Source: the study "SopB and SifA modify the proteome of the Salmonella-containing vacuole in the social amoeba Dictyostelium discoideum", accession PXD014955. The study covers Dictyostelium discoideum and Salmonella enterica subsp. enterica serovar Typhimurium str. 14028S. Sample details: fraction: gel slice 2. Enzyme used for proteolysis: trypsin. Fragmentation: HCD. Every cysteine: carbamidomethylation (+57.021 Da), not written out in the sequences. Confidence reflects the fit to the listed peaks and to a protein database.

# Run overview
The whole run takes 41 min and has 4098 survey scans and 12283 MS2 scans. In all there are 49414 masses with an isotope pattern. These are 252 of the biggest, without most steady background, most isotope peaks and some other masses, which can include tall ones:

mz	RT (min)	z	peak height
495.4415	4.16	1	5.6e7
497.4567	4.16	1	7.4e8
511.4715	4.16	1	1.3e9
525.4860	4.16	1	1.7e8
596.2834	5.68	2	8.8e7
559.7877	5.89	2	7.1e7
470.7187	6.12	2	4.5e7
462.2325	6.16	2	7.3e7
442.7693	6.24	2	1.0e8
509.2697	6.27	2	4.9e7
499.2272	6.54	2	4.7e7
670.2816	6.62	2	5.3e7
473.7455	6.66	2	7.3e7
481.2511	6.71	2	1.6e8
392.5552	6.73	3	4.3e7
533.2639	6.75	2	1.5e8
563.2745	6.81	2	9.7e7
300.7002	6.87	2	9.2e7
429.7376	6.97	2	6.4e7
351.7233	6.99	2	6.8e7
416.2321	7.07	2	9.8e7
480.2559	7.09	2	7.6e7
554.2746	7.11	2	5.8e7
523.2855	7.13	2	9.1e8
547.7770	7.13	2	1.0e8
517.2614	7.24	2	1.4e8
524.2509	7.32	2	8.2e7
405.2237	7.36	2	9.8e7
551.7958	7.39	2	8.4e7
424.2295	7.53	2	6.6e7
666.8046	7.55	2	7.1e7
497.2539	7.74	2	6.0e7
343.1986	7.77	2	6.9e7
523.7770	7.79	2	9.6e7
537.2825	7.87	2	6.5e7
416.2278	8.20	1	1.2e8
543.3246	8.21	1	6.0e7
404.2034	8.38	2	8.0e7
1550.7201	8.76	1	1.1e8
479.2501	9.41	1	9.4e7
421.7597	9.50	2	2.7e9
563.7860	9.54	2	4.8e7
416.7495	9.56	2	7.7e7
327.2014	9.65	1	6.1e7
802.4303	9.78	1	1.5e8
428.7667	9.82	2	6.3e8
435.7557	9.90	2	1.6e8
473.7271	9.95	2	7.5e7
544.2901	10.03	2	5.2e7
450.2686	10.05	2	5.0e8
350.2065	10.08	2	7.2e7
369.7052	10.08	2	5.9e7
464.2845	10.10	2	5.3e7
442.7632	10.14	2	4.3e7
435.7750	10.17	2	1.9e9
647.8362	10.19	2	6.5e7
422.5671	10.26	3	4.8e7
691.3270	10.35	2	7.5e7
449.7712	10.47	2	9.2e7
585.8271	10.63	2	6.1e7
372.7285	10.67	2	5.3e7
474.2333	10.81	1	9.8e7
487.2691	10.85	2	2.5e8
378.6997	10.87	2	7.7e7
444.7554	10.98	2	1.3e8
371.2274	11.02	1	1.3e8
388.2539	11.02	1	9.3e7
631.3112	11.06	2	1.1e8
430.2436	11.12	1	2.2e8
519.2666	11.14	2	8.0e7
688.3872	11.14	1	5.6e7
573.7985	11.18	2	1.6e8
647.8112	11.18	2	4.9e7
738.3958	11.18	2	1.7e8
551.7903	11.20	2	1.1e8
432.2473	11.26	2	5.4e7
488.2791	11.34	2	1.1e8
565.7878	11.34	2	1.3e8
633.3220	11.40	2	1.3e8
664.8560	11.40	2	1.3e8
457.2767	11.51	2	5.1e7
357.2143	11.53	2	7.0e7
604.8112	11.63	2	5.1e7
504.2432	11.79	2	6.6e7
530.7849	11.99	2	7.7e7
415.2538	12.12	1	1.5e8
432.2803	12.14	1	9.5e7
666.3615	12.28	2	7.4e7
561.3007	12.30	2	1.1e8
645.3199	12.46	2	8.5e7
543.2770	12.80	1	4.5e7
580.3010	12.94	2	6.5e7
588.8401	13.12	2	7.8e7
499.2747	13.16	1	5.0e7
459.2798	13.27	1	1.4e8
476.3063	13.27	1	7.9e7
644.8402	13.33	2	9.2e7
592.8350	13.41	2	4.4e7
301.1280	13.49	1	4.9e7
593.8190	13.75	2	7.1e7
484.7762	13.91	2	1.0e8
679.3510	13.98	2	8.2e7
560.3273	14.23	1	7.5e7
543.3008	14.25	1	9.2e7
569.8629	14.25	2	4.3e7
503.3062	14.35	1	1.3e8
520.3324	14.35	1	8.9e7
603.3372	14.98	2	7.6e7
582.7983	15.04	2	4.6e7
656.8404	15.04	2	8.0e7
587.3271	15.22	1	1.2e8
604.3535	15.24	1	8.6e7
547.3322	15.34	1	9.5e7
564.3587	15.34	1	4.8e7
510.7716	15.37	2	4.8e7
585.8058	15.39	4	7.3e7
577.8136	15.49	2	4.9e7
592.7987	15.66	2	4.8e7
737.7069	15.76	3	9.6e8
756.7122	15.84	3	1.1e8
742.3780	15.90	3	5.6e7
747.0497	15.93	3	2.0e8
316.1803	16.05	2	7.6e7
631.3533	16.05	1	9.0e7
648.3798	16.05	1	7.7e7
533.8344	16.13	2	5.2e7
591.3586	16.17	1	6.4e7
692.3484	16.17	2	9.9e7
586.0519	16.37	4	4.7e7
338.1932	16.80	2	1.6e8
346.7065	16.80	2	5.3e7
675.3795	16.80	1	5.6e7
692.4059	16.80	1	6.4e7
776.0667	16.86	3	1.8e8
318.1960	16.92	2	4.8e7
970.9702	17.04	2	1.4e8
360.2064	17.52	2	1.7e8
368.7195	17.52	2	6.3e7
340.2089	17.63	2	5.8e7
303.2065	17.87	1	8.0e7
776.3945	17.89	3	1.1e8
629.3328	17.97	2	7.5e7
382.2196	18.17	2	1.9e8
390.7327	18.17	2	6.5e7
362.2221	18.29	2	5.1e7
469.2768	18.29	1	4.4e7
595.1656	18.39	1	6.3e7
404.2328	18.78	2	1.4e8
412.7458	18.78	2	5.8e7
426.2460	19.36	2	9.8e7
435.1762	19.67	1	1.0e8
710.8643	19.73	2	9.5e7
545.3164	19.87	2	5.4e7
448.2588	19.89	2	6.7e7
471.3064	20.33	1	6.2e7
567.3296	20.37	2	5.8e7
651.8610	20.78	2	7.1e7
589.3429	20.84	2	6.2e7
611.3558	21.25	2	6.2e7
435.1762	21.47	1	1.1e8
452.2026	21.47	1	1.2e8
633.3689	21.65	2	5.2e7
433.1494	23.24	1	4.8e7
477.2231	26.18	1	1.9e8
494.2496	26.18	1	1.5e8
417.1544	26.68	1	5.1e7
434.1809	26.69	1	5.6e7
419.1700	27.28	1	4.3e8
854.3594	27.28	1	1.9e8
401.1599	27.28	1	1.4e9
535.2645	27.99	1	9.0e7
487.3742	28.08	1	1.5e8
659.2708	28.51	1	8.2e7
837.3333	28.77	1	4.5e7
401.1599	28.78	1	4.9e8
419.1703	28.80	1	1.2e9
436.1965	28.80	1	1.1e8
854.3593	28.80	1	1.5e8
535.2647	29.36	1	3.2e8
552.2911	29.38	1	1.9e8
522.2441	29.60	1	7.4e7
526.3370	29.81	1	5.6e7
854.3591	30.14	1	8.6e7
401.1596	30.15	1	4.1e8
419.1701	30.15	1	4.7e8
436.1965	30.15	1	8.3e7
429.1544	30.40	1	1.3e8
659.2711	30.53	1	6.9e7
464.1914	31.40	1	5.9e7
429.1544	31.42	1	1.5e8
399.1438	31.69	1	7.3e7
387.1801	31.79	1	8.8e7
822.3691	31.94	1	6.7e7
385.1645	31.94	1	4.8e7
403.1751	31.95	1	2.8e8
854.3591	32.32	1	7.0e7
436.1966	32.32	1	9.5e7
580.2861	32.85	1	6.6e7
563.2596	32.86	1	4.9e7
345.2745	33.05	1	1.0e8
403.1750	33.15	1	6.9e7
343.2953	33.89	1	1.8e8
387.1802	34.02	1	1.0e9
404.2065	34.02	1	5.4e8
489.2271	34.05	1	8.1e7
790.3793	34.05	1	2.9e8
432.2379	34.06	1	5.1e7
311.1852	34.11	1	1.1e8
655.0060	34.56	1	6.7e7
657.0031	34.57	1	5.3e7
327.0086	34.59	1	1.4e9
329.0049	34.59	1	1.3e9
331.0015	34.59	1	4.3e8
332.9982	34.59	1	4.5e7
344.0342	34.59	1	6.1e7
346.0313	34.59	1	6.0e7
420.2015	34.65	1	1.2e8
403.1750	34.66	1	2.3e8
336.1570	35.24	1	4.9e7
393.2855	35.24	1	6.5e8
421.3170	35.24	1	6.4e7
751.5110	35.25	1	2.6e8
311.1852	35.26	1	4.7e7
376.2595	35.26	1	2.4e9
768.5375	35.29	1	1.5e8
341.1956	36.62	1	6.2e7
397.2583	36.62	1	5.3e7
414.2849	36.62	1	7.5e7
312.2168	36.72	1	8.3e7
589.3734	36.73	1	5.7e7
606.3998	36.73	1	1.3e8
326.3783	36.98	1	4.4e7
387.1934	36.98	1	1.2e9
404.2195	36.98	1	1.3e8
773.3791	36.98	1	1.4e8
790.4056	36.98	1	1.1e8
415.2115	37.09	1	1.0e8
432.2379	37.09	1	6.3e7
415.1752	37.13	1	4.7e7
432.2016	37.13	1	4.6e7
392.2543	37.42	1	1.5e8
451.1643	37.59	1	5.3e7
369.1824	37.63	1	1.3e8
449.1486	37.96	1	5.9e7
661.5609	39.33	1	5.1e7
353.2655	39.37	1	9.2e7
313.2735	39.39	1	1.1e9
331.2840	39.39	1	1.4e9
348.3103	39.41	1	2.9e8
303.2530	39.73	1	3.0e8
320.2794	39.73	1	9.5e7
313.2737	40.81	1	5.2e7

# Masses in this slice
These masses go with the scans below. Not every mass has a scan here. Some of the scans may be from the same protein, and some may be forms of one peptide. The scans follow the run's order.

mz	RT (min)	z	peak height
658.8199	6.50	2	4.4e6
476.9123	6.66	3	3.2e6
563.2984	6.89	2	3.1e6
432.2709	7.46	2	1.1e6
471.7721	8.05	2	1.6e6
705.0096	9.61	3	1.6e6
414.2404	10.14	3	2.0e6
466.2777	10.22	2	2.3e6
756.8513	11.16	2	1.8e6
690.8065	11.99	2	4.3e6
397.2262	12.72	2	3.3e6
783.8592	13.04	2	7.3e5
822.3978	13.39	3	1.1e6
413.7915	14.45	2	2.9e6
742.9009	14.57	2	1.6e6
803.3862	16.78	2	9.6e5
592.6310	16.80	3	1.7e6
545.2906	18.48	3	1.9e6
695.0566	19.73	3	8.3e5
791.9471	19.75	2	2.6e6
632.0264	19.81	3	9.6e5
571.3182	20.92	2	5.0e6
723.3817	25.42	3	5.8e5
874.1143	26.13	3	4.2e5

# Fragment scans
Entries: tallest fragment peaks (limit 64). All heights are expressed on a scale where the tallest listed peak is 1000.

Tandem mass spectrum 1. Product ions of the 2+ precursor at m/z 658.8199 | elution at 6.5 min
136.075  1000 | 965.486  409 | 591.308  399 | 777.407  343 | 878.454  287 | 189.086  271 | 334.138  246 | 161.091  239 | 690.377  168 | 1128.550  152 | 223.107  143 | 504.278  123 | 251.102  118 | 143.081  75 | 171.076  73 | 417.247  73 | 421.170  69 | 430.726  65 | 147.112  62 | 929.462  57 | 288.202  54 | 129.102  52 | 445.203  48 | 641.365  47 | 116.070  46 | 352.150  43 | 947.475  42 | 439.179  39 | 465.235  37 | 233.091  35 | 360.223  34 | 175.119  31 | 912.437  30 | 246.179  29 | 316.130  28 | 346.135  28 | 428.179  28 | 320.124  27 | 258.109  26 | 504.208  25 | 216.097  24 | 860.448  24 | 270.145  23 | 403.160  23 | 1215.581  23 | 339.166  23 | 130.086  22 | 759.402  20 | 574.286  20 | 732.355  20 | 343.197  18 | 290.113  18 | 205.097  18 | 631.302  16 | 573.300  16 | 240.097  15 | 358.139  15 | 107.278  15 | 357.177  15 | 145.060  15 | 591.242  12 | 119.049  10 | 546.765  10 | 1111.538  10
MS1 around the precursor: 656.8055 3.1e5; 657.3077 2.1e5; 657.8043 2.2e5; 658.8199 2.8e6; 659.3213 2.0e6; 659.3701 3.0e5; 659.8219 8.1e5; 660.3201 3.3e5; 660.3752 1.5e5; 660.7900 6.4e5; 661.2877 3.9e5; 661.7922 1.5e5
Annotation: y1 +K 147.112, y2 +V 246.179, y3 +N 360.223, y4 +G 417.247, y5 +S 504.278, y6 +S 591.308, y7 +V 690.377, y8 +S 777.407, y9 +T 878.454, y10 +S 965.486, y11 +Y 1128.550, y12 +S 1215.581, b2 +TS 189.086, b3 +Y 352.150, b4 +S 439.179, y1-H2O 129.102, y1-NH3 130.086, y3-NH3 343.197, y6-H2O 573.300, y6-NH3 574.286, y8-H2O 759.402, y9-H2O 860.448, y9-H2O²⁺ 430.726, y10-H2O 947.475, b2-H2O 171.076, b3-H2O 334.138, b4-H2O 421.170, a2 161.091, int(SG) 145.060, int(SY-CO) 223.107, int(SY-H2O) 233.091, int(SY) 251.102, int(SSGN) 346.135, imm Y 136.075
Match: TSYSTSVSSGNVK - 0.99

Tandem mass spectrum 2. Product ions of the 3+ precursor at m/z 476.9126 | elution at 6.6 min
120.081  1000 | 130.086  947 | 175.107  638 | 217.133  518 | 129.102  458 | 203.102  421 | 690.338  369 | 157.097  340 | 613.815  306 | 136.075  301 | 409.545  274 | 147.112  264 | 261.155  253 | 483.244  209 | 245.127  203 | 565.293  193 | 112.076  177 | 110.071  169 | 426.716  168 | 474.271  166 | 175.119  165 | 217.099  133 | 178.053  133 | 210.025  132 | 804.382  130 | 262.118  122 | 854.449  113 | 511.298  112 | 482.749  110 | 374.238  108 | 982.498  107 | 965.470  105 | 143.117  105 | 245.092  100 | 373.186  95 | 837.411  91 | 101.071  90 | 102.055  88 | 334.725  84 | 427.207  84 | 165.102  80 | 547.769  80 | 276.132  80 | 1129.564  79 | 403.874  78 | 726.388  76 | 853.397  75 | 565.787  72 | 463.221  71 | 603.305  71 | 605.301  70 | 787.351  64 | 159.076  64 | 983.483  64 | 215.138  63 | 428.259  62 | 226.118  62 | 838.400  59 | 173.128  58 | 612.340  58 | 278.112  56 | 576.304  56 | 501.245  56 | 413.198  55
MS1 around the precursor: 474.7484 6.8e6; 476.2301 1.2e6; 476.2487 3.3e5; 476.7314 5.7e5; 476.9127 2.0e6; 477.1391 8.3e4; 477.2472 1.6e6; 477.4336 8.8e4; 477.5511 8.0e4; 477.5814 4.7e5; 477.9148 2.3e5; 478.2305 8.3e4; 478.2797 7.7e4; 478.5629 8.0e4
Annotation: y1 +K 147.112, y2 +N 261.155, y3 +L 374.238, y4 +H 511.298, y5 +T 612.340, y6 +N 726.388, y7 +Q 854.449, y8 +Q 982.498, y9 +F 1129.564, y9²⁺ 565.293, y10²⁺ +P 613.815, y10³⁺ 409.545, b2 +TT 203.102, y1-H2O 129.102, y1-NH3 130.086, y7-NH3 837.411, y8-NH3 965.470, y8-H2O²⁺ 482.749, y8-NH3²⁺ 483.244, y10-NH3²⁺ 605.301, a2 175.107, int(PF-CO) 217.133, int(PF) 245.127, int(FQ) 276.132, int(PFQ) 373.186, int(PFQQ) 501.245, imm Q 101.071, imm H 110.071, imm F 120.081
Match: TTPFQQNTHLNK - 0.99

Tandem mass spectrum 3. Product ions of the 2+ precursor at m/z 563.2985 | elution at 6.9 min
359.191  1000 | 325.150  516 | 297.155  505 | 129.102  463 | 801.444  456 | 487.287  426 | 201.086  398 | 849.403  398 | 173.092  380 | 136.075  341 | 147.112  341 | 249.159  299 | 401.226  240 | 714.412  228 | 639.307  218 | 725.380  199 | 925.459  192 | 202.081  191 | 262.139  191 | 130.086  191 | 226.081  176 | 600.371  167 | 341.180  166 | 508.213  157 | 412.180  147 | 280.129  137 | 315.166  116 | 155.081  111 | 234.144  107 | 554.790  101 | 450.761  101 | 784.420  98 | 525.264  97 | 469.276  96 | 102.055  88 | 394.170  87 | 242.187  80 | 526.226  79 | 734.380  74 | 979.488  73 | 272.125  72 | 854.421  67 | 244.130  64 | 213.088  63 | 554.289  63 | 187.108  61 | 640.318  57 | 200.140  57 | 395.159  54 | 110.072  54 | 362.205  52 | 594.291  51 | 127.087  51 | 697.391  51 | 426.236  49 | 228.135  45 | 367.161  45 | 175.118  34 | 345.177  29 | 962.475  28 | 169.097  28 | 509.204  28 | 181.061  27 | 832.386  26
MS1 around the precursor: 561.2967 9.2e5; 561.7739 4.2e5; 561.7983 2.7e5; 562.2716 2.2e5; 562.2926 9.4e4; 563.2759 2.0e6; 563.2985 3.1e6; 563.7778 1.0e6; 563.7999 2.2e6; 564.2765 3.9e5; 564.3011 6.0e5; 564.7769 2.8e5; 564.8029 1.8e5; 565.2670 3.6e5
Annotation: y1 +K 147.112, y2 +D 262.139, y3 +P 359.191, y4 +K 487.287, y5 +I 600.371, y6 +N 714.412, y7 +S 801.444, y7²⁺ 401.226, y8²⁺ +V 450.761, b2 +(pyro)-QN 226.081, b3 +V 325.150, b4 +S 412.180, b5 +N 526.226, b6 +I 639.307, b9 +KPD 979.488, y1-H2O 129.102, y1-NH3 130.086, y2-H2O 244.130, y3-H2O 341.180, y4-H2O 469.276, y6-NH3 697.391, y7-NH3 784.420, b4-H2O 394.170, b4-NH3 395.159, b5-H2O 508.213, a3 297.155, p-H2O²⁺ 554.289, int(VS-H2O) 169.097, int(VS) 187.108, int(NI-CO) 200.140, int(SN) 202.081, int(PD) 213.088, int(NI) 228.135, int(IK) 242.187, int(SNI) 315.166
Match: (pyro)-QNVSNIKPDK - 0.99

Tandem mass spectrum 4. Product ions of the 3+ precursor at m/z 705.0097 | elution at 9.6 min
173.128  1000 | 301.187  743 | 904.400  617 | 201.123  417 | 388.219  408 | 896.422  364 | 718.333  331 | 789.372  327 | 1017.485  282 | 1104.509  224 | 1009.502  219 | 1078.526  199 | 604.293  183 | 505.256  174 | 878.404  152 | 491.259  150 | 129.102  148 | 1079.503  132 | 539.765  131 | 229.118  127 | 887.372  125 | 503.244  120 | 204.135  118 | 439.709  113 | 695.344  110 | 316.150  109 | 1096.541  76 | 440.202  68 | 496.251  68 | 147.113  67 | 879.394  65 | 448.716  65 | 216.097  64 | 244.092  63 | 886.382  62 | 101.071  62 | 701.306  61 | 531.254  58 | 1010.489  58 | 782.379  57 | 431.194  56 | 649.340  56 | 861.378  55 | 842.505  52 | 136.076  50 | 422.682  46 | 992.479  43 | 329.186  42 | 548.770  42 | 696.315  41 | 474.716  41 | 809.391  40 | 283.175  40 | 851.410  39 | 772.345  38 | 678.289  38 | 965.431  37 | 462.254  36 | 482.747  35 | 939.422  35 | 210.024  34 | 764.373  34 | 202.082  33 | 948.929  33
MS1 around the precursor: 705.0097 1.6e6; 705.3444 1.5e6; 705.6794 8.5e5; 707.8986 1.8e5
Annotation: y1 +K 147.113, y2 +G 204.135, y3 +P 301.187, y4 +S 388.219, y5 +D 503.244, y6 +T 604.293, y7 +N 718.333, y8 +A 789.372, y9 +D 904.400, y10 +L 1017.485, y11 +S 1104.509, b2 +SI 201.123, b6 695.344, b7 +S 782.379, b8 +N 896.422, b8²⁺ 448.716, b9 +L 1009.502, b9²⁺ 505.256, b10 +S 1096.541, b10²⁺ 548.770, y1-H2O 129.102, y3-H2O 283.175, y7-NH3 701.306, y8-NH3 772.345, y9-H2O 886.382, y9-NH3 887.372, b7-H2O 764.373, b8-H2O 878.404, b8-NH3 879.394, b8-H2O²⁺ 439.709, b8-NH3²⁺ 440.202, b9-NH3 992.479, b9-H2O²⁺ 496.251, b10-H2O 1078.526, b10-NH3 1079.503, b10-H2O²⁺ 539.765, a2 173.128, int(SN) 202.082, int(QS) 216.097, int(LD) 229.118, int(SLD) 316.150, imm Q 101.071
Match: SIQTHQSNLSLDANTDSPGK - 0.99

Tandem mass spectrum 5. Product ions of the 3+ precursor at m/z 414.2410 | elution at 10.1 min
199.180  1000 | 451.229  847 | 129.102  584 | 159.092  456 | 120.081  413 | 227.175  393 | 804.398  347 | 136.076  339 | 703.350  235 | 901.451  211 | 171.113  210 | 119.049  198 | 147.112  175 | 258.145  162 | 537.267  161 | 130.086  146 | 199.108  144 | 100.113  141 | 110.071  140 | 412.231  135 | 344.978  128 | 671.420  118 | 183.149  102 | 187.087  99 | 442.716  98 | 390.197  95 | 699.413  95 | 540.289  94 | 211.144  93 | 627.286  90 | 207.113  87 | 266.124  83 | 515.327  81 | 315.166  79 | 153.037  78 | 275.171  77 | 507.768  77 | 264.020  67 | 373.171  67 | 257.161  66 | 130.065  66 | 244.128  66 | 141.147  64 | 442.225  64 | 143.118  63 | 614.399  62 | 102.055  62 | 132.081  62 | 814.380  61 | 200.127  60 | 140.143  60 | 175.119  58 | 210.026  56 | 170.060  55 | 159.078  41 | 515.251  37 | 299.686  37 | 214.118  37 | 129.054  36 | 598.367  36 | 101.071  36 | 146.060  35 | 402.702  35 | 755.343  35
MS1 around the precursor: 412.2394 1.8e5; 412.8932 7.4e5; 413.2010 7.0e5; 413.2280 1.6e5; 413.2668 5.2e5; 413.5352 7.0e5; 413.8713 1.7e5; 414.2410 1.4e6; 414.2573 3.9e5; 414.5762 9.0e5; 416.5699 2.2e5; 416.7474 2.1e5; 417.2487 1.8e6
Annotation: y1 +K 147.112, y2 +Q 275.171, y3 +H 412.231, y4 +Q 540.289, y5 +Y 703.350, y6 +T 804.398, y6²⁺ 402.702, y7 +P 901.451, y7²⁺ 451.229, y8²⁺ +L 507.768, b2 +LL 227.175, y1-H2O 129.102, y1-NH3 130.086, y2-H2O 257.161, y2-NH3 258.145, y7-H2O²⁺ 442.225, y7-NH3²⁺ 442.716, a2 199.180, int(PT-CO) 171.113, int(LP-CO) 183.149, int(PT) 199.108, int(LP) 211.144, int(QH) 266.124, int(PTYQH) 627.286, int(PTYQHQ) 755.343, imm Q 101.071, imm H 110.071, imm Y 136.076
Match: LLLPTYQHQK - 0.99

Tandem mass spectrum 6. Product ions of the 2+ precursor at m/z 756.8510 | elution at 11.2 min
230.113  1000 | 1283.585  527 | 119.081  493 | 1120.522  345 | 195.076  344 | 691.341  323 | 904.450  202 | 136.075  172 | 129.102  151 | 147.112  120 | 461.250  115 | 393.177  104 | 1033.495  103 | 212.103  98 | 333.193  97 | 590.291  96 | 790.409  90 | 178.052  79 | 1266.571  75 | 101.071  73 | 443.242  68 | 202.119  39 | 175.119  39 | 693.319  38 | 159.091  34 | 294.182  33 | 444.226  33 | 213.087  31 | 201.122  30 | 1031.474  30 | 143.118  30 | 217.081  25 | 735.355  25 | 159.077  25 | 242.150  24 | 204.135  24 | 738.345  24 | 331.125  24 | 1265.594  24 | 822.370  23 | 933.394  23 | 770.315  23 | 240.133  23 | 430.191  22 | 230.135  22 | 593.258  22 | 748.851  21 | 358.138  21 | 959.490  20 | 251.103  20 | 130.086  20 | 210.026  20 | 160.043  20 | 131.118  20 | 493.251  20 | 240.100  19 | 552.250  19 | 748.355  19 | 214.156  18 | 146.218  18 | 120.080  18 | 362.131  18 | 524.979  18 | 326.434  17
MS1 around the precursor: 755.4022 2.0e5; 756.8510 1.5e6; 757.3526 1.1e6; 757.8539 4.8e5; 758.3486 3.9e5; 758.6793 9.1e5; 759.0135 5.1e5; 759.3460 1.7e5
Annotation: y1 +K 147.112, y2 +W 333.193, y3 +Q 461.250, y4 +E 590.291, y5 +T 691.341, y6 +V 790.409, y7 +N 904.450, y8 +E 1033.495, y9 +S 1120.522, y10 +Y 1283.585, b2 +TQ 230.113, b3 +Y 393.177, b7 822.370, y1-H2O 129.102, y1-NH3 130.086, y3-H2O 443.242, y3-NH3 444.226, y9-NH3²⁺ 552.250, y10-H2O 1265.594, y10-NH3 1266.571, b2-H2O 212.103, b2-NH3 213.087, a2 202.119, int(VT) 201.122, int(SE) 217.081, int(YS) 251.103, int(SEN) 331.125, int(SENV) 430.191, imm Q 101.071, imm Y 136.075, imm W 159.091
Match: TQYSENVTEQWK - 0.99

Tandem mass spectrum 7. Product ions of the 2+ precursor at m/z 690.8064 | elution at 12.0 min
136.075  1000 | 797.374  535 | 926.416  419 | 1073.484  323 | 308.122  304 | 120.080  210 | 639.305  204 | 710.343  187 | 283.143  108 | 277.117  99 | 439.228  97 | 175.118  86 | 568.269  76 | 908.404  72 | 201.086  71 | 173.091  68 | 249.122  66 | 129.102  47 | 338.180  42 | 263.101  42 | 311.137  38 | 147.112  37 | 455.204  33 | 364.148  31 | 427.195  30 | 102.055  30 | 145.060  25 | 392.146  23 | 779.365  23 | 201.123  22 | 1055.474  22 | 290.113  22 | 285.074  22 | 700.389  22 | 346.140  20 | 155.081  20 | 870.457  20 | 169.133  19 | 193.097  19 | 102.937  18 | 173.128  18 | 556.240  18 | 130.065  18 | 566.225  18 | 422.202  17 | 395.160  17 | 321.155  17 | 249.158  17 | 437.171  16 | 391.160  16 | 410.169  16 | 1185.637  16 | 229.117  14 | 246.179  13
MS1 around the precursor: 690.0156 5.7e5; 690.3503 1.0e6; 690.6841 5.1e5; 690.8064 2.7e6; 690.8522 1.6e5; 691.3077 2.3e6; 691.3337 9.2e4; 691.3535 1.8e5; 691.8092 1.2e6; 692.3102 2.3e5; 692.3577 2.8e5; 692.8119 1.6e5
Annotation: y1 +R 175.118, y2 +Y 338.180, y3 +T 439.228, y4 +E 568.269, y5 +A 639.305, y6 +A 710.343, y7 +S 797.374, y8 +E 926.416, y9 +F 1073.484, b2 +SG 145.060, b3 +Y 308.122, y2-NH3 321.155, y3-NH3 422.202, y7-H2O 779.365, y8-H2O 908.404, y9-H2O 1055.474, b3-H2O 290.113, b5-H2O 566.225, int(AE-CO) 173.091, int(AE) 201.086, int(FE-CO) 249.122, int(FE) 277.117, int(YF-CO) 283.143, int(YF) 311.137, int(FES-H2O) 346.140, int(FES) 364.148, imm E 102.055, imm F 120.080, imm Y 136.075
Match: SGYFESAAETYR - 0.99

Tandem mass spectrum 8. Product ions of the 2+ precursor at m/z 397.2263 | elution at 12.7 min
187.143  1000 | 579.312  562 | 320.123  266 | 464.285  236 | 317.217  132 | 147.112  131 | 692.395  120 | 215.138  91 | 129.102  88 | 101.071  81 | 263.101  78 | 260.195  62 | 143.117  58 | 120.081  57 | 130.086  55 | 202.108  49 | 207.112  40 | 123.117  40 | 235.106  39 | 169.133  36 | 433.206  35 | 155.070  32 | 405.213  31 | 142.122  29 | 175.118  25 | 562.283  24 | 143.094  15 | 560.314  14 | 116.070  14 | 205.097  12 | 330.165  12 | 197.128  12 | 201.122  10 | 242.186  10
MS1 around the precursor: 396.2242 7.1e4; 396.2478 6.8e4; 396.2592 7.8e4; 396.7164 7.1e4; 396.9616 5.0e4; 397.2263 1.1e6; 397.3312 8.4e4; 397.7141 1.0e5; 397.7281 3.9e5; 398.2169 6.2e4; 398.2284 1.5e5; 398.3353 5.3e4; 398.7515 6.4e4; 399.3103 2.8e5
Annotation: y1 +K 147.112, y2 +L 260.195, y3 +G 317.217, y4 +F 464.285, y5 +D 579.312, y6 +L 692.395, b2 +TL 215.138, b3 +D 330.165, y1-H2O 129.102, y1-NH3 130.086, y2-H2O 242.186, y5-NH3 562.283, b2-H2O 197.128, a2 187.143, int(FG) 205.097, int(DF-CO) 235.106, int(DF) 263.101, int(DFG) 320.123, int(LDFG) 433.206, imm F 120.081
Match: TLDFGLK - 0.99

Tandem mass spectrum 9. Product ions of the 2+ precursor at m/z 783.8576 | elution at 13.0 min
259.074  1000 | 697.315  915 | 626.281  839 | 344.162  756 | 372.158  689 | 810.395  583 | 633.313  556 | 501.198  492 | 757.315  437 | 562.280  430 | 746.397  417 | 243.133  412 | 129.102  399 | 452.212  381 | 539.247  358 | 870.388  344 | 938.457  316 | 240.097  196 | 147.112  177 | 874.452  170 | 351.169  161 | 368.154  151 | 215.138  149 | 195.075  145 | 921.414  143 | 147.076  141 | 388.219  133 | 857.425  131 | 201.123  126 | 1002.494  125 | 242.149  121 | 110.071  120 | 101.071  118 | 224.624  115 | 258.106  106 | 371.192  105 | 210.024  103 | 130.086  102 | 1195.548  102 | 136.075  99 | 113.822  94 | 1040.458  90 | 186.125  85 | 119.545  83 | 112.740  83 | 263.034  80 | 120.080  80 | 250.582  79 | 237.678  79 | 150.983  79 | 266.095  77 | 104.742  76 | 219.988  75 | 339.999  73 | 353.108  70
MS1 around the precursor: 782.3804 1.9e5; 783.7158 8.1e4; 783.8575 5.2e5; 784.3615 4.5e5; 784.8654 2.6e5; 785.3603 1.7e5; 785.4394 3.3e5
Annotation: y1 +K 147.112, y3 +GM(ox) 351.169, y4 +T 452.212, y5 +S 539.247, y6 +S 626.281, y7 +A 697.315, y8 +L 810.395, y9 +Q 938.457, y11 +EQ 1195.548, b2 +(pyro)-QM(ox) 259.074, b3 +I 372.158, b4 +E 501.198, b6 +QQ 757.315, y1-H2O 129.102, y1-NH3 130.086, y4-CH4SO 388.219, y6-CH4SO 562.280, y7-CH4SO 633.313, y8-CH4SO 746.397, b2-CH4SO 195.075, a3 344.162, int(IE-CO) 215.138, int(EQ-H2O) 240.097, int(QL) 242.149, int(IE) 243.133, int(EQ) 258.106, int(IEQ) 371.192, imm Q 101.071
Match: (pyro)-QM(ox)IEQQLASSTGM(ox)K - 0.99

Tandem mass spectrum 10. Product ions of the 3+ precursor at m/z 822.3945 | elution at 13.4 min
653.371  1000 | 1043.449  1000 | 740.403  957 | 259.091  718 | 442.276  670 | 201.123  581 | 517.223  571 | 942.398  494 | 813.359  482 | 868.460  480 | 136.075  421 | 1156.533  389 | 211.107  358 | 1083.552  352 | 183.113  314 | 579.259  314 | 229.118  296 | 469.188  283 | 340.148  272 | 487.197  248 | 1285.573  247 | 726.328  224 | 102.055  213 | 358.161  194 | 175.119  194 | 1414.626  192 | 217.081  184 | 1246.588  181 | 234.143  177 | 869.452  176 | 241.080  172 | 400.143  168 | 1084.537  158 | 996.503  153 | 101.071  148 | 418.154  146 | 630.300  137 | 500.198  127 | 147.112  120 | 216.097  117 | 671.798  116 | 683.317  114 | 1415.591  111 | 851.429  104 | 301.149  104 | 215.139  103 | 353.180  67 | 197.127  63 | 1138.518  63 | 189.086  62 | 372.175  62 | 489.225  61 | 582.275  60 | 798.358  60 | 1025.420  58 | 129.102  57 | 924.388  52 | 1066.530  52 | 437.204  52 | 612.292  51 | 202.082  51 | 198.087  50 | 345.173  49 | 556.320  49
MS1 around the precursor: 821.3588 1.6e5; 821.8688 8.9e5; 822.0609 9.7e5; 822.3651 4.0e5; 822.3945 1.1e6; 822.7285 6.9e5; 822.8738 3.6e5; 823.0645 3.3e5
Annotation: y1 +R 175.119, y4 +PGL 442.276, y5 +N 556.320, y6 +P 653.371, y7 +S 740.403, y8 +Q 868.460, y10 +SQ 1083.552, b2 +DT 217.081, b4 +SN 418.154, b5 +V 517.223, b6 +L 630.300, y8-NH3 851.429, y10-NH3 1066.530, b4-H2O 400.143, b5-NH3 500.198, b6-H2O 612.292, b8-NH3 798.358, b11-NH3 1043.449, a2 189.086, int(QS-H2O) 198.087, int(SN) 202.082, int(QS) 216.097, int(SNV) 301.149, imm Q 101.071, imm Y 136.075
Match: DTSNVLGQSTGSAYSQQSPNPGLR at M+1 - 0.98

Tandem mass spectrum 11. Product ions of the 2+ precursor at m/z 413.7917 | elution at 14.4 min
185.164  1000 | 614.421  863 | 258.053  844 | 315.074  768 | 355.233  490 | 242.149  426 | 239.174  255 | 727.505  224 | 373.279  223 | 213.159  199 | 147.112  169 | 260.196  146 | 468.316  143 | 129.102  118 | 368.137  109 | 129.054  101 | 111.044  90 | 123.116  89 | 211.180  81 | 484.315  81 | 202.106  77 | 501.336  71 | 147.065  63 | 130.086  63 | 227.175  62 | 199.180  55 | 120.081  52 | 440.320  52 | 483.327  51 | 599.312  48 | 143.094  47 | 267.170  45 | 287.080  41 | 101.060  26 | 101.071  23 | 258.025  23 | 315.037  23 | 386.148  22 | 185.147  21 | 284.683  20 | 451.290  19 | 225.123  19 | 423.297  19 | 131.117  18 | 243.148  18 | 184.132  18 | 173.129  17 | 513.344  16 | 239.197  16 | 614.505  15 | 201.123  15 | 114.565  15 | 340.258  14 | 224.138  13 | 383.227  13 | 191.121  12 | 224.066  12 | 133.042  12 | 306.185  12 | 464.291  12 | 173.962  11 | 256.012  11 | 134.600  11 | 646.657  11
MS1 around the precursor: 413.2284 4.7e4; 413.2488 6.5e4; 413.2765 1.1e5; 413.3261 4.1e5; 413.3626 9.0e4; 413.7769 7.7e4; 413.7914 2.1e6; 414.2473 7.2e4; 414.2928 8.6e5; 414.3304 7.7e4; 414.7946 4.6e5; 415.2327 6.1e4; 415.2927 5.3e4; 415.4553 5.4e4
Annotation: y1 +K 147.112, y2 +L 260.196, y3 +L 373.279, y4 +Q 501.336, y5 +L 614.421, y6 +I 727.505, b2 +VI 213.159, y1-H2O 129.102, y1-NH3 130.086, y4-H2O 483.327, y4-NH3 484.315, a2 185.164, int(ILQ) 355.233, int(ILQL) 468.316, imm Q 101.071
Match: VILQLLK - 0.75 or VLIQLIK - 0.25
I/L variants: identical fragment masses.

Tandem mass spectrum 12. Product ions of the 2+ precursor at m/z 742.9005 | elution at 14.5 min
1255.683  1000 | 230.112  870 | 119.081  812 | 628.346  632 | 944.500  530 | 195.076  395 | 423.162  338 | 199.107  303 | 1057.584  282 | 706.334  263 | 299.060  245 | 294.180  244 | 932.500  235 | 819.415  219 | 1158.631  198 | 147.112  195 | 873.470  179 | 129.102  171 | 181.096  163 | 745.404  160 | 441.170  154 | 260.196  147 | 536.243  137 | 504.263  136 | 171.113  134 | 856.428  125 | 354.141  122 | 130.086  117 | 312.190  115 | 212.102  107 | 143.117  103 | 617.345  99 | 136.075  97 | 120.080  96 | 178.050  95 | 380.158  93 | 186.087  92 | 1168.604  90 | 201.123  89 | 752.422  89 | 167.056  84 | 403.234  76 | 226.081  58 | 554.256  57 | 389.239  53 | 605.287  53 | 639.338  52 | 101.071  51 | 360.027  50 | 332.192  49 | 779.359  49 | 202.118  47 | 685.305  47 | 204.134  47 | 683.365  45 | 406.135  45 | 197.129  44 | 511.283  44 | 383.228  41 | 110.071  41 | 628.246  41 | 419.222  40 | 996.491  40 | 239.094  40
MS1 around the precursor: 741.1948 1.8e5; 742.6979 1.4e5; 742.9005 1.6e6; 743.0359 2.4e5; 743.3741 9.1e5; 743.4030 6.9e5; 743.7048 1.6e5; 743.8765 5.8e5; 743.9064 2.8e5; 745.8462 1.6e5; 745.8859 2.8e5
Annotation: y1 +K 147.112, y2 +L 260.196, y3 +E 389.239, y4 +D 504.263, y5 +I 617.345, y6 +Q 745.404, y7 +Q 873.470, y8 +A 944.500, y9 +I 1057.584, y10 +T 1158.631, y11 +P 1255.683, y11²⁺ 628.346, b2 +TQ 230.112, y1-H2O 129.102, y1-NH3 130.086, y12-H2O²⁺ 683.365, b2-H2O 212.102, a2 202.118, int(PT-CO) 171.113, int(PT-H2O) 181.096, int(PT) 199.107, int(PTI-H2O) 294.180, int(PTI) 312.190, int(PTIA) 383.228, int(PTIAQ) 511.283, imm Q 101.071
Match: TQPTIAQQIDELK - 0.99

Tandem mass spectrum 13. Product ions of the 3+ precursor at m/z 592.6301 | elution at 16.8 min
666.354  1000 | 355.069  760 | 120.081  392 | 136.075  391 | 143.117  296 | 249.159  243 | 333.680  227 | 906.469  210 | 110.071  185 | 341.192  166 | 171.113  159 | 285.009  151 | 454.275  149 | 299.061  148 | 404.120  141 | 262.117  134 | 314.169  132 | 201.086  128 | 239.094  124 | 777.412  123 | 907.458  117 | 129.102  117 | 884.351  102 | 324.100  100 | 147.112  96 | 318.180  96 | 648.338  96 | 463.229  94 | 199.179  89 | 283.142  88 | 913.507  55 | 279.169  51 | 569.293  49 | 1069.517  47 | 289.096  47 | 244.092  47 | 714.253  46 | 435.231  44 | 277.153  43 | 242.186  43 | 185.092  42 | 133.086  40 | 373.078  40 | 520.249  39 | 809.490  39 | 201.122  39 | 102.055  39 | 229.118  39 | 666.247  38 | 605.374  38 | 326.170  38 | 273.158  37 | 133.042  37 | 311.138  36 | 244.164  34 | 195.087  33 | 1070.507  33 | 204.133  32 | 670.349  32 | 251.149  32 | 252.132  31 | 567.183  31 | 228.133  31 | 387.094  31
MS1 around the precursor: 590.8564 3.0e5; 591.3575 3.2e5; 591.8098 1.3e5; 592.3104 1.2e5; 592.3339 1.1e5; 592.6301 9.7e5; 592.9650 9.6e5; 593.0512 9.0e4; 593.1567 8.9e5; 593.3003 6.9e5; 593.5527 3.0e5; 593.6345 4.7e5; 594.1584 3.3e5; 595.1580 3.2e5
Annotation: y1 +K 147.112, y2 +G 204.133, y3 +H 341.192, y4 +L 454.275, y6 +PD 666.354, y6²⁺ 333.680, b2 +VA 171.113, b3 +F 318.180, b7 884.351, y1-H2O 129.102, y6-H2O 648.338, b4-H2O 463.229, a2 143.117, int(HG) 195.087, int(DL-CO) 201.122, int(DL) 229.118, int(QD) 244.092, int(LH) 251.149, int(FY-CO) 283.142, int(CQ) 289.096, int(FY) 311.138, int(YC) 324.100, int(IPD) 326.170, int(CQD) 404.120, int(PDLHG) 520.249, int(YCQD) 567.183, imm H 110.071, imm F 120.081, imm C(cam) 133.042, imm Y 136.075
Match: VAFYCQDLIPDLHGK - 0.99

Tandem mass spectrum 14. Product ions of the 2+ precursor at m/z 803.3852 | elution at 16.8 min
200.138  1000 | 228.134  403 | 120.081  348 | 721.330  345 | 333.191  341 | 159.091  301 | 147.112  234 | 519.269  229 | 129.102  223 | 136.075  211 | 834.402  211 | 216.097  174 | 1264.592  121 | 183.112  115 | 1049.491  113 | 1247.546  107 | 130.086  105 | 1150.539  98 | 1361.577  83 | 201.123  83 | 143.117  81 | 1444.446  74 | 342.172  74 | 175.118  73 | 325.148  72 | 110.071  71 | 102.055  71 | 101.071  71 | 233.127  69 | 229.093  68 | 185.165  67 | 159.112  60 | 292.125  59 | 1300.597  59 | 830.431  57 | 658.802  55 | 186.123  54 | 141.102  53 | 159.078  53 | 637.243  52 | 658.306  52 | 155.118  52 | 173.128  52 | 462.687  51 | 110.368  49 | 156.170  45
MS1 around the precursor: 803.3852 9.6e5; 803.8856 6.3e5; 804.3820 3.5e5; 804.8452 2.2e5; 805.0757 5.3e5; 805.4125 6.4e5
Annotation: y1 +K 147.112, y2 +W 333.191, y3 +W 519.269, y5 +SD 721.330, y6 +I 834.402, y8 +NT 1049.491, y9 +T 1150.539, y10 +N 1264.592, b2 +NL 228.134, b3 +N 342.172, y1-H2O 129.102, y1-NH3 130.086, y10-NH3 1247.546, b3-NH3 325.148, a2 200.138, int(IS-CO) 173.128, int(IS-H2O) 183.112, int(IS) 201.123, int(NT) 216.097, int(NN) 229.093, imm W 159.091
Match: NLNNTNTISDWWK - 0.99

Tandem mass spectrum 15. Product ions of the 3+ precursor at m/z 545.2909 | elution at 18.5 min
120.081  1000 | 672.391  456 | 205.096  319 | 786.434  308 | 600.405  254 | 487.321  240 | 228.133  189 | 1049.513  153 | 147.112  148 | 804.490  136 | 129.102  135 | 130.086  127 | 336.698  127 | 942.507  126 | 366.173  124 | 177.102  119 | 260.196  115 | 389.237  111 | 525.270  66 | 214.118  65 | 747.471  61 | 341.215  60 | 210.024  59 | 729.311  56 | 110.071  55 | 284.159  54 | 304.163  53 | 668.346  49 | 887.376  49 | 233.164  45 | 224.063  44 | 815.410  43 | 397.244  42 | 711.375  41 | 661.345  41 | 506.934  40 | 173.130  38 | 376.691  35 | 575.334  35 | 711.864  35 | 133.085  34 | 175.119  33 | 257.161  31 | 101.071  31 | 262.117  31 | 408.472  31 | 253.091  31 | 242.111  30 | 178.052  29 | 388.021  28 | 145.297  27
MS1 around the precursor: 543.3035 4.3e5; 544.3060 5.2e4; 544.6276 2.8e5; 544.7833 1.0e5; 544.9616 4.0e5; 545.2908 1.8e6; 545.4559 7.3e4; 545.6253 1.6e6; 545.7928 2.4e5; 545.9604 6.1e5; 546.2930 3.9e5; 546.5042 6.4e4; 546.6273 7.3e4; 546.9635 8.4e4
Annotation: y1 +K 147.112, y2 +L 260.196, y4 +NL 487.321, y5 +I 600.405, y6 +F 747.471, y7 +G 804.490, b3 +LDH 366.173, b6 +FTD 729.311, b8 +TG 887.376, y1-H2O 129.102, y1-NH3 130.086, int(GF-CO) 177.102, int(GF) 205.096, int(IN) 228.133, int(DH) 253.091, int(INL) 341.215, imm H 110.071, imm F 120.081
Match: LDHFTDTGFINLLK - 0.99

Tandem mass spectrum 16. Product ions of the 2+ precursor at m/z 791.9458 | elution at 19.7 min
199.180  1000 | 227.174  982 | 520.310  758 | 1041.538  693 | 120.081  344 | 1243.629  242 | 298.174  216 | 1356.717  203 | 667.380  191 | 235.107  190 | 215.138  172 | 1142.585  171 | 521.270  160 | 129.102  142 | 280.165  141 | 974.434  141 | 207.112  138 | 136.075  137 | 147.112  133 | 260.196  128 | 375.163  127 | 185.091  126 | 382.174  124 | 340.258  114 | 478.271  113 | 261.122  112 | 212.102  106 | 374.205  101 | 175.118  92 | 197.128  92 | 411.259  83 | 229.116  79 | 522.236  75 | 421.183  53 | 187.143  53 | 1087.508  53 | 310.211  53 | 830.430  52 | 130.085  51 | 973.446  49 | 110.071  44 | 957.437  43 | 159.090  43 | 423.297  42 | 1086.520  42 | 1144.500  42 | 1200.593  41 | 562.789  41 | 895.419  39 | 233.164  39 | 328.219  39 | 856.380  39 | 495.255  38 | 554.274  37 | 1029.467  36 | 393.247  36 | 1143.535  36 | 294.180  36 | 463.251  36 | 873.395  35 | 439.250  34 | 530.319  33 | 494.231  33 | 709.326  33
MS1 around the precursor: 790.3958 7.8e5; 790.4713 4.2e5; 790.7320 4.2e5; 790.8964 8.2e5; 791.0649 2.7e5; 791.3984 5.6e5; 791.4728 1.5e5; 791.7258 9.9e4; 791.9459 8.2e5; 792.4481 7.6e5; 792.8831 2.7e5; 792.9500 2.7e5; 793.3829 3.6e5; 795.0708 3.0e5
Annotation: y1 +K 147.112, y2 +L 260.196, y4 +PY 520.310, y5 +F 667.380, y8 +PNY 1041.538, y8²⁺ 521.270, y9 +T 1142.585, y10 +T 1243.629, y11 +L 1356.717, b2 +II 227.174, b3 +L 340.258, y1-H2O 129.102, y1-NH3 130.085, y9-H2O²⁺ 562.789, b4-H2O 423.297, a2 199.180, int(LT-CO) 187.143, int(LT-H2O) 197.128, int(PN) 212.102, int(LT) 215.138, int(PY) 261.122, int(ILT-H2O) 310.211, int(ILT) 328.219, int(PYL) 374.205, int(PNY) 375.163, int(PNYF) 522.236, imm F 120.081, imm Y 136.075
Match: IILTTPNYFPYLK - 0.99

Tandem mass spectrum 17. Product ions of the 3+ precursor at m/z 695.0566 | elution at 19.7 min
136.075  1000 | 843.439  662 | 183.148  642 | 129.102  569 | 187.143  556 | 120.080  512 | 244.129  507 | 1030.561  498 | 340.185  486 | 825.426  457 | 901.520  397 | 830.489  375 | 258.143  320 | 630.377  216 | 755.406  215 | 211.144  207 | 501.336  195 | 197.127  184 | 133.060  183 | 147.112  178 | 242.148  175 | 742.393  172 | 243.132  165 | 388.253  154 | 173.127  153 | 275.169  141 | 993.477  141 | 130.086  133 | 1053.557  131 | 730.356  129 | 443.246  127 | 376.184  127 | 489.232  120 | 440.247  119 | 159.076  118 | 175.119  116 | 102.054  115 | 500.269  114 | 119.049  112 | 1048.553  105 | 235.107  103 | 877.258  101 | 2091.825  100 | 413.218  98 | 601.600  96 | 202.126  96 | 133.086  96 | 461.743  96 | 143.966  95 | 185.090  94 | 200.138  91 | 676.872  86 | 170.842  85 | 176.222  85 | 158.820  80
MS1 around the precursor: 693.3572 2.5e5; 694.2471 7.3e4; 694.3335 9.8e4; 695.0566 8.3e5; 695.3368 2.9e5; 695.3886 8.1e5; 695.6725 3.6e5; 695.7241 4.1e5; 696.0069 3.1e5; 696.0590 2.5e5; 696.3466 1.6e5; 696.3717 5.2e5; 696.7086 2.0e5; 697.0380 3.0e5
Annotation: y1 +K 147.112, y2 +Q 275.169, y3 +I 388.253, y4 +L 501.336, y5 +E 630.377, y7 +SI 830.489, y8 +A 901.520, y9 +E 1030.561, b2 +KE 258.143, b4 +EI 500.269, b6 +EL 742.393, b7 +T 843.439, y1-H2O 129.102, y1-NH3 130.086, b3-H2O²⁺ 185.090, b7-H2O 825.426, b7-H2O²⁺ 413.218, b8-H2O²⁺ 461.743, int(PIE) 340.185, int(SIEL) 443.246, imm E 102.054
Match: KEEIELTPIEASIELIQK - 0.99

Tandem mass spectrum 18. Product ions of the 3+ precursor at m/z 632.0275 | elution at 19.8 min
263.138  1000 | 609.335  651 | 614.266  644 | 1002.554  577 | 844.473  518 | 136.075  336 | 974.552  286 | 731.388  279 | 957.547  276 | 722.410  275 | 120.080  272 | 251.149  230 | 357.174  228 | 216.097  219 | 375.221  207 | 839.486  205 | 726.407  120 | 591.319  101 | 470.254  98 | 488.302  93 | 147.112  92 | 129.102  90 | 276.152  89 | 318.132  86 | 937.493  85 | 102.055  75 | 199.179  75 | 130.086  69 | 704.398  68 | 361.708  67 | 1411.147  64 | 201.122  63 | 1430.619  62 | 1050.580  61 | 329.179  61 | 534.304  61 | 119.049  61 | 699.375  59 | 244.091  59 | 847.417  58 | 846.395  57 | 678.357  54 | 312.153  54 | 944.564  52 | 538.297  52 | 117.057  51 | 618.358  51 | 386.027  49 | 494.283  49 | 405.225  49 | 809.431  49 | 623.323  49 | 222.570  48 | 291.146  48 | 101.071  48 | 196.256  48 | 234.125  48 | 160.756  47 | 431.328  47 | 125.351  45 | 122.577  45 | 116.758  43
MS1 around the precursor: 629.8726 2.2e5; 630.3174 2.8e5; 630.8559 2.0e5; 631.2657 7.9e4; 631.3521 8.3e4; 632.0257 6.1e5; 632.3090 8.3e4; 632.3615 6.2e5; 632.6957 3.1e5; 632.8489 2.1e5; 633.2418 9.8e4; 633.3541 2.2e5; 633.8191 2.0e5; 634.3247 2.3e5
Annotation: y1 +K 147.112, y2 +E 276.152, y3 +V 375.221, y4 +I 488.302, y6 +NE 731.388, y7 +L 844.473, y8 +I 957.547, b2 +LH 251.149, b5 +STV 538.297, b6 +A 609.335, b7 +I 722.410, b7²⁺ 361.708, b8 +S 809.431, b8²⁺ 405.225, b9 +Q 937.493, b10 +I 1050.580, y1-H2O 129.102, y1-NH3 130.086, y9-H2O²⁺ 534.304, b6-H2O 591.319, b7-H2O 704.398, int(ISQ) 329.179, int(LNE) 357.174, int(ILNE) 470.254, imm Q 101.071, imm E 102.055
Match: LHSTVAISQILNEIVEK - 0.99

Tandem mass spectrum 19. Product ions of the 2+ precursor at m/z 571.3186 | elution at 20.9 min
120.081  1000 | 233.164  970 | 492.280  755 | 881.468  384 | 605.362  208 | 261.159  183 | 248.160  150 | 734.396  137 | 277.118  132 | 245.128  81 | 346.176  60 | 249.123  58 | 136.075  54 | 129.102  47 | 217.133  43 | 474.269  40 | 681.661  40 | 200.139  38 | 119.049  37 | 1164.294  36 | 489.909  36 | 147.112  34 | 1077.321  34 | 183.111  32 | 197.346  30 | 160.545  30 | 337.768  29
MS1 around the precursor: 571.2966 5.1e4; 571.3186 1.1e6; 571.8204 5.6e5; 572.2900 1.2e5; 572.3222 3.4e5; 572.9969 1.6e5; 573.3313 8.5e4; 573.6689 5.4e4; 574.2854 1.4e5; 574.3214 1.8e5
Annotation: y1 +K 147.112, y2 +T 248.160, y4 +PF 492.280, y5 +I 605.362, y7 +FE 881.468, b2 +FI 261.159, y1-H2O 129.102, y4-H2O 474.269, a2 233.164, int(PF-CO) 217.133, int(PF) 245.128, int(FT) 249.123, int(FE) 277.118, int(PFT) 346.176, imm F 120.081
Match: FIFEIPFTK - 0.99

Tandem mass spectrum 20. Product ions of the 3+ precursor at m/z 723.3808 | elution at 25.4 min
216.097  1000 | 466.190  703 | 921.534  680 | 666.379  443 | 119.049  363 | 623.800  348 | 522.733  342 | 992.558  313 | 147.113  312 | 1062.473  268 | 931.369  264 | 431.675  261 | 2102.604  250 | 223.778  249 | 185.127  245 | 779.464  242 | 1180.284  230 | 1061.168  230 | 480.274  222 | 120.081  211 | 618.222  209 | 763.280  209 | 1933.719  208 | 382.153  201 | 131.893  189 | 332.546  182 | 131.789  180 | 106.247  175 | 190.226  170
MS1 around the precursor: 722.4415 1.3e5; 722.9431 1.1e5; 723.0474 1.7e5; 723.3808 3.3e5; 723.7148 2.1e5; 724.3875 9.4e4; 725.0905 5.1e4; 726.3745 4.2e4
Annotation: y1 +K 147.113, y4 +GYL 480.274, y6 +VS 666.379, y7 +L 779.464, y9 +AA 921.534, y10 +A 992.558, b7 763.280, b10 +VSI 1062.473, b9-H2O 931.369
Match: SM(ox)EEAAQVSIIAAALVSGYLK at M+1 - 0.90

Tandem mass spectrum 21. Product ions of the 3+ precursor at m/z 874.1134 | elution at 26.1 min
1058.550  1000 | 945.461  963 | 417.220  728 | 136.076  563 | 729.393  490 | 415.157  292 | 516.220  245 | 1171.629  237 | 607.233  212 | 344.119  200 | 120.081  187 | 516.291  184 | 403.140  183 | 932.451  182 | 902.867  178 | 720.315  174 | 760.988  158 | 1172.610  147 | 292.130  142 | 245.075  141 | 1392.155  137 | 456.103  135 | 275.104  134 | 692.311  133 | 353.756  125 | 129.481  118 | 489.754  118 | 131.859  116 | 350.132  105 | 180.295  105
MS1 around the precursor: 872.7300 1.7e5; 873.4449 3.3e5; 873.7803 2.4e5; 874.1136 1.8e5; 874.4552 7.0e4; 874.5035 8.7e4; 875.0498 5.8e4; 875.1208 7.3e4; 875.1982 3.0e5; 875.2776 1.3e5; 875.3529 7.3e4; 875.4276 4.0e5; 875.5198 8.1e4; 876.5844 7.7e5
Annotation: y3 +NQR 417.220, y4 +V 516.291, y6 +NV 729.393, y8 +SE 945.461, y9 +I 1058.550, y10 +I 1171.629, b3 +DAY 350.132, b5 +QE 607.233, b6 +L 720.315, b8 +VL 932.451, int(YQ) 292.130, int(CNQ) 403.140, int(LCNQ) 516.220, imm Y 136.076
Match: DAYQELVLLCNQIISENVVNQR at M+2 - 0.90

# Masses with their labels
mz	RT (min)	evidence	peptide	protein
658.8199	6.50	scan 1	TSYSTSVSSGNVK	zizB
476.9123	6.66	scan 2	TTPFQQNTHLNK	zizB
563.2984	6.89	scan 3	(pyro)-QNVSNIKPDK	zizB
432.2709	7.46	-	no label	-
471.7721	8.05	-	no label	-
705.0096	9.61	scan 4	SIQTHQSNLSLDANTDSPGK	zizB
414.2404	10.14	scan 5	LLLPTYQHQK	zizB
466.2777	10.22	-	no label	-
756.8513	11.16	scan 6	TQYSENVTEQWK	zizB
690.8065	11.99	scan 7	SGYFESAAETYR	zizB
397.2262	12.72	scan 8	TLDFGLK	zizB
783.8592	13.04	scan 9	(pyro)-QM(ox)IEQQLASSTGM(ox)K	zizB
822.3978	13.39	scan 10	DTSNVLGQSTGSAYSQQSPNPGLR at M+1	zizB
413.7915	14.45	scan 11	VILQLLK (I or L uncertain)	zizB
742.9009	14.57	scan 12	TQPTIAQQIDELK	zizB
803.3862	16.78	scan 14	NLNNTNTISDWWK	zizB
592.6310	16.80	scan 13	VAFYCQDLIPDLHGK	zizB
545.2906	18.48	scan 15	LDHFTDTGFINLLK	zizB
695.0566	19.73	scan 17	KEEIELTPIEASIELIQK	zizB
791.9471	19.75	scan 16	IILTTPNYFPYLK	zizB
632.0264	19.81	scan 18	LHSTVAISQILNEIVEK	zizB
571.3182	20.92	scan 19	FIFEIPFTK	zizB
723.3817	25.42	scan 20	SM(ox)EEAAQVSIIAAALVSGYLK at M+1	zizB
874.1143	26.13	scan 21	DAYQELVLLCNQIISENVVNQR at M+2	zizB

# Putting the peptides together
- Scans 1, 2, 3, 4, 5, 6, 7, 8, 9, 10, 11, 12, 13, 14, 15, 16, 17, 18, 19, 20 and 21: 21 peptides of DOCK family protein (zizB, Q54CA8). These scans cover residues 1248-1260, 1300-1319, 1331-1340, 1343-1356, 1395-1418, 1487-1493, 1572-1588, 1624-1636, 1661-1673, 1730-1750, 1793-1806, 1814-1835, 1842-1863, 1871-1885, 1956-1976, 1980-1991, 1994-2006, 2014-2031 and 2100-2106 of its 2147 residues.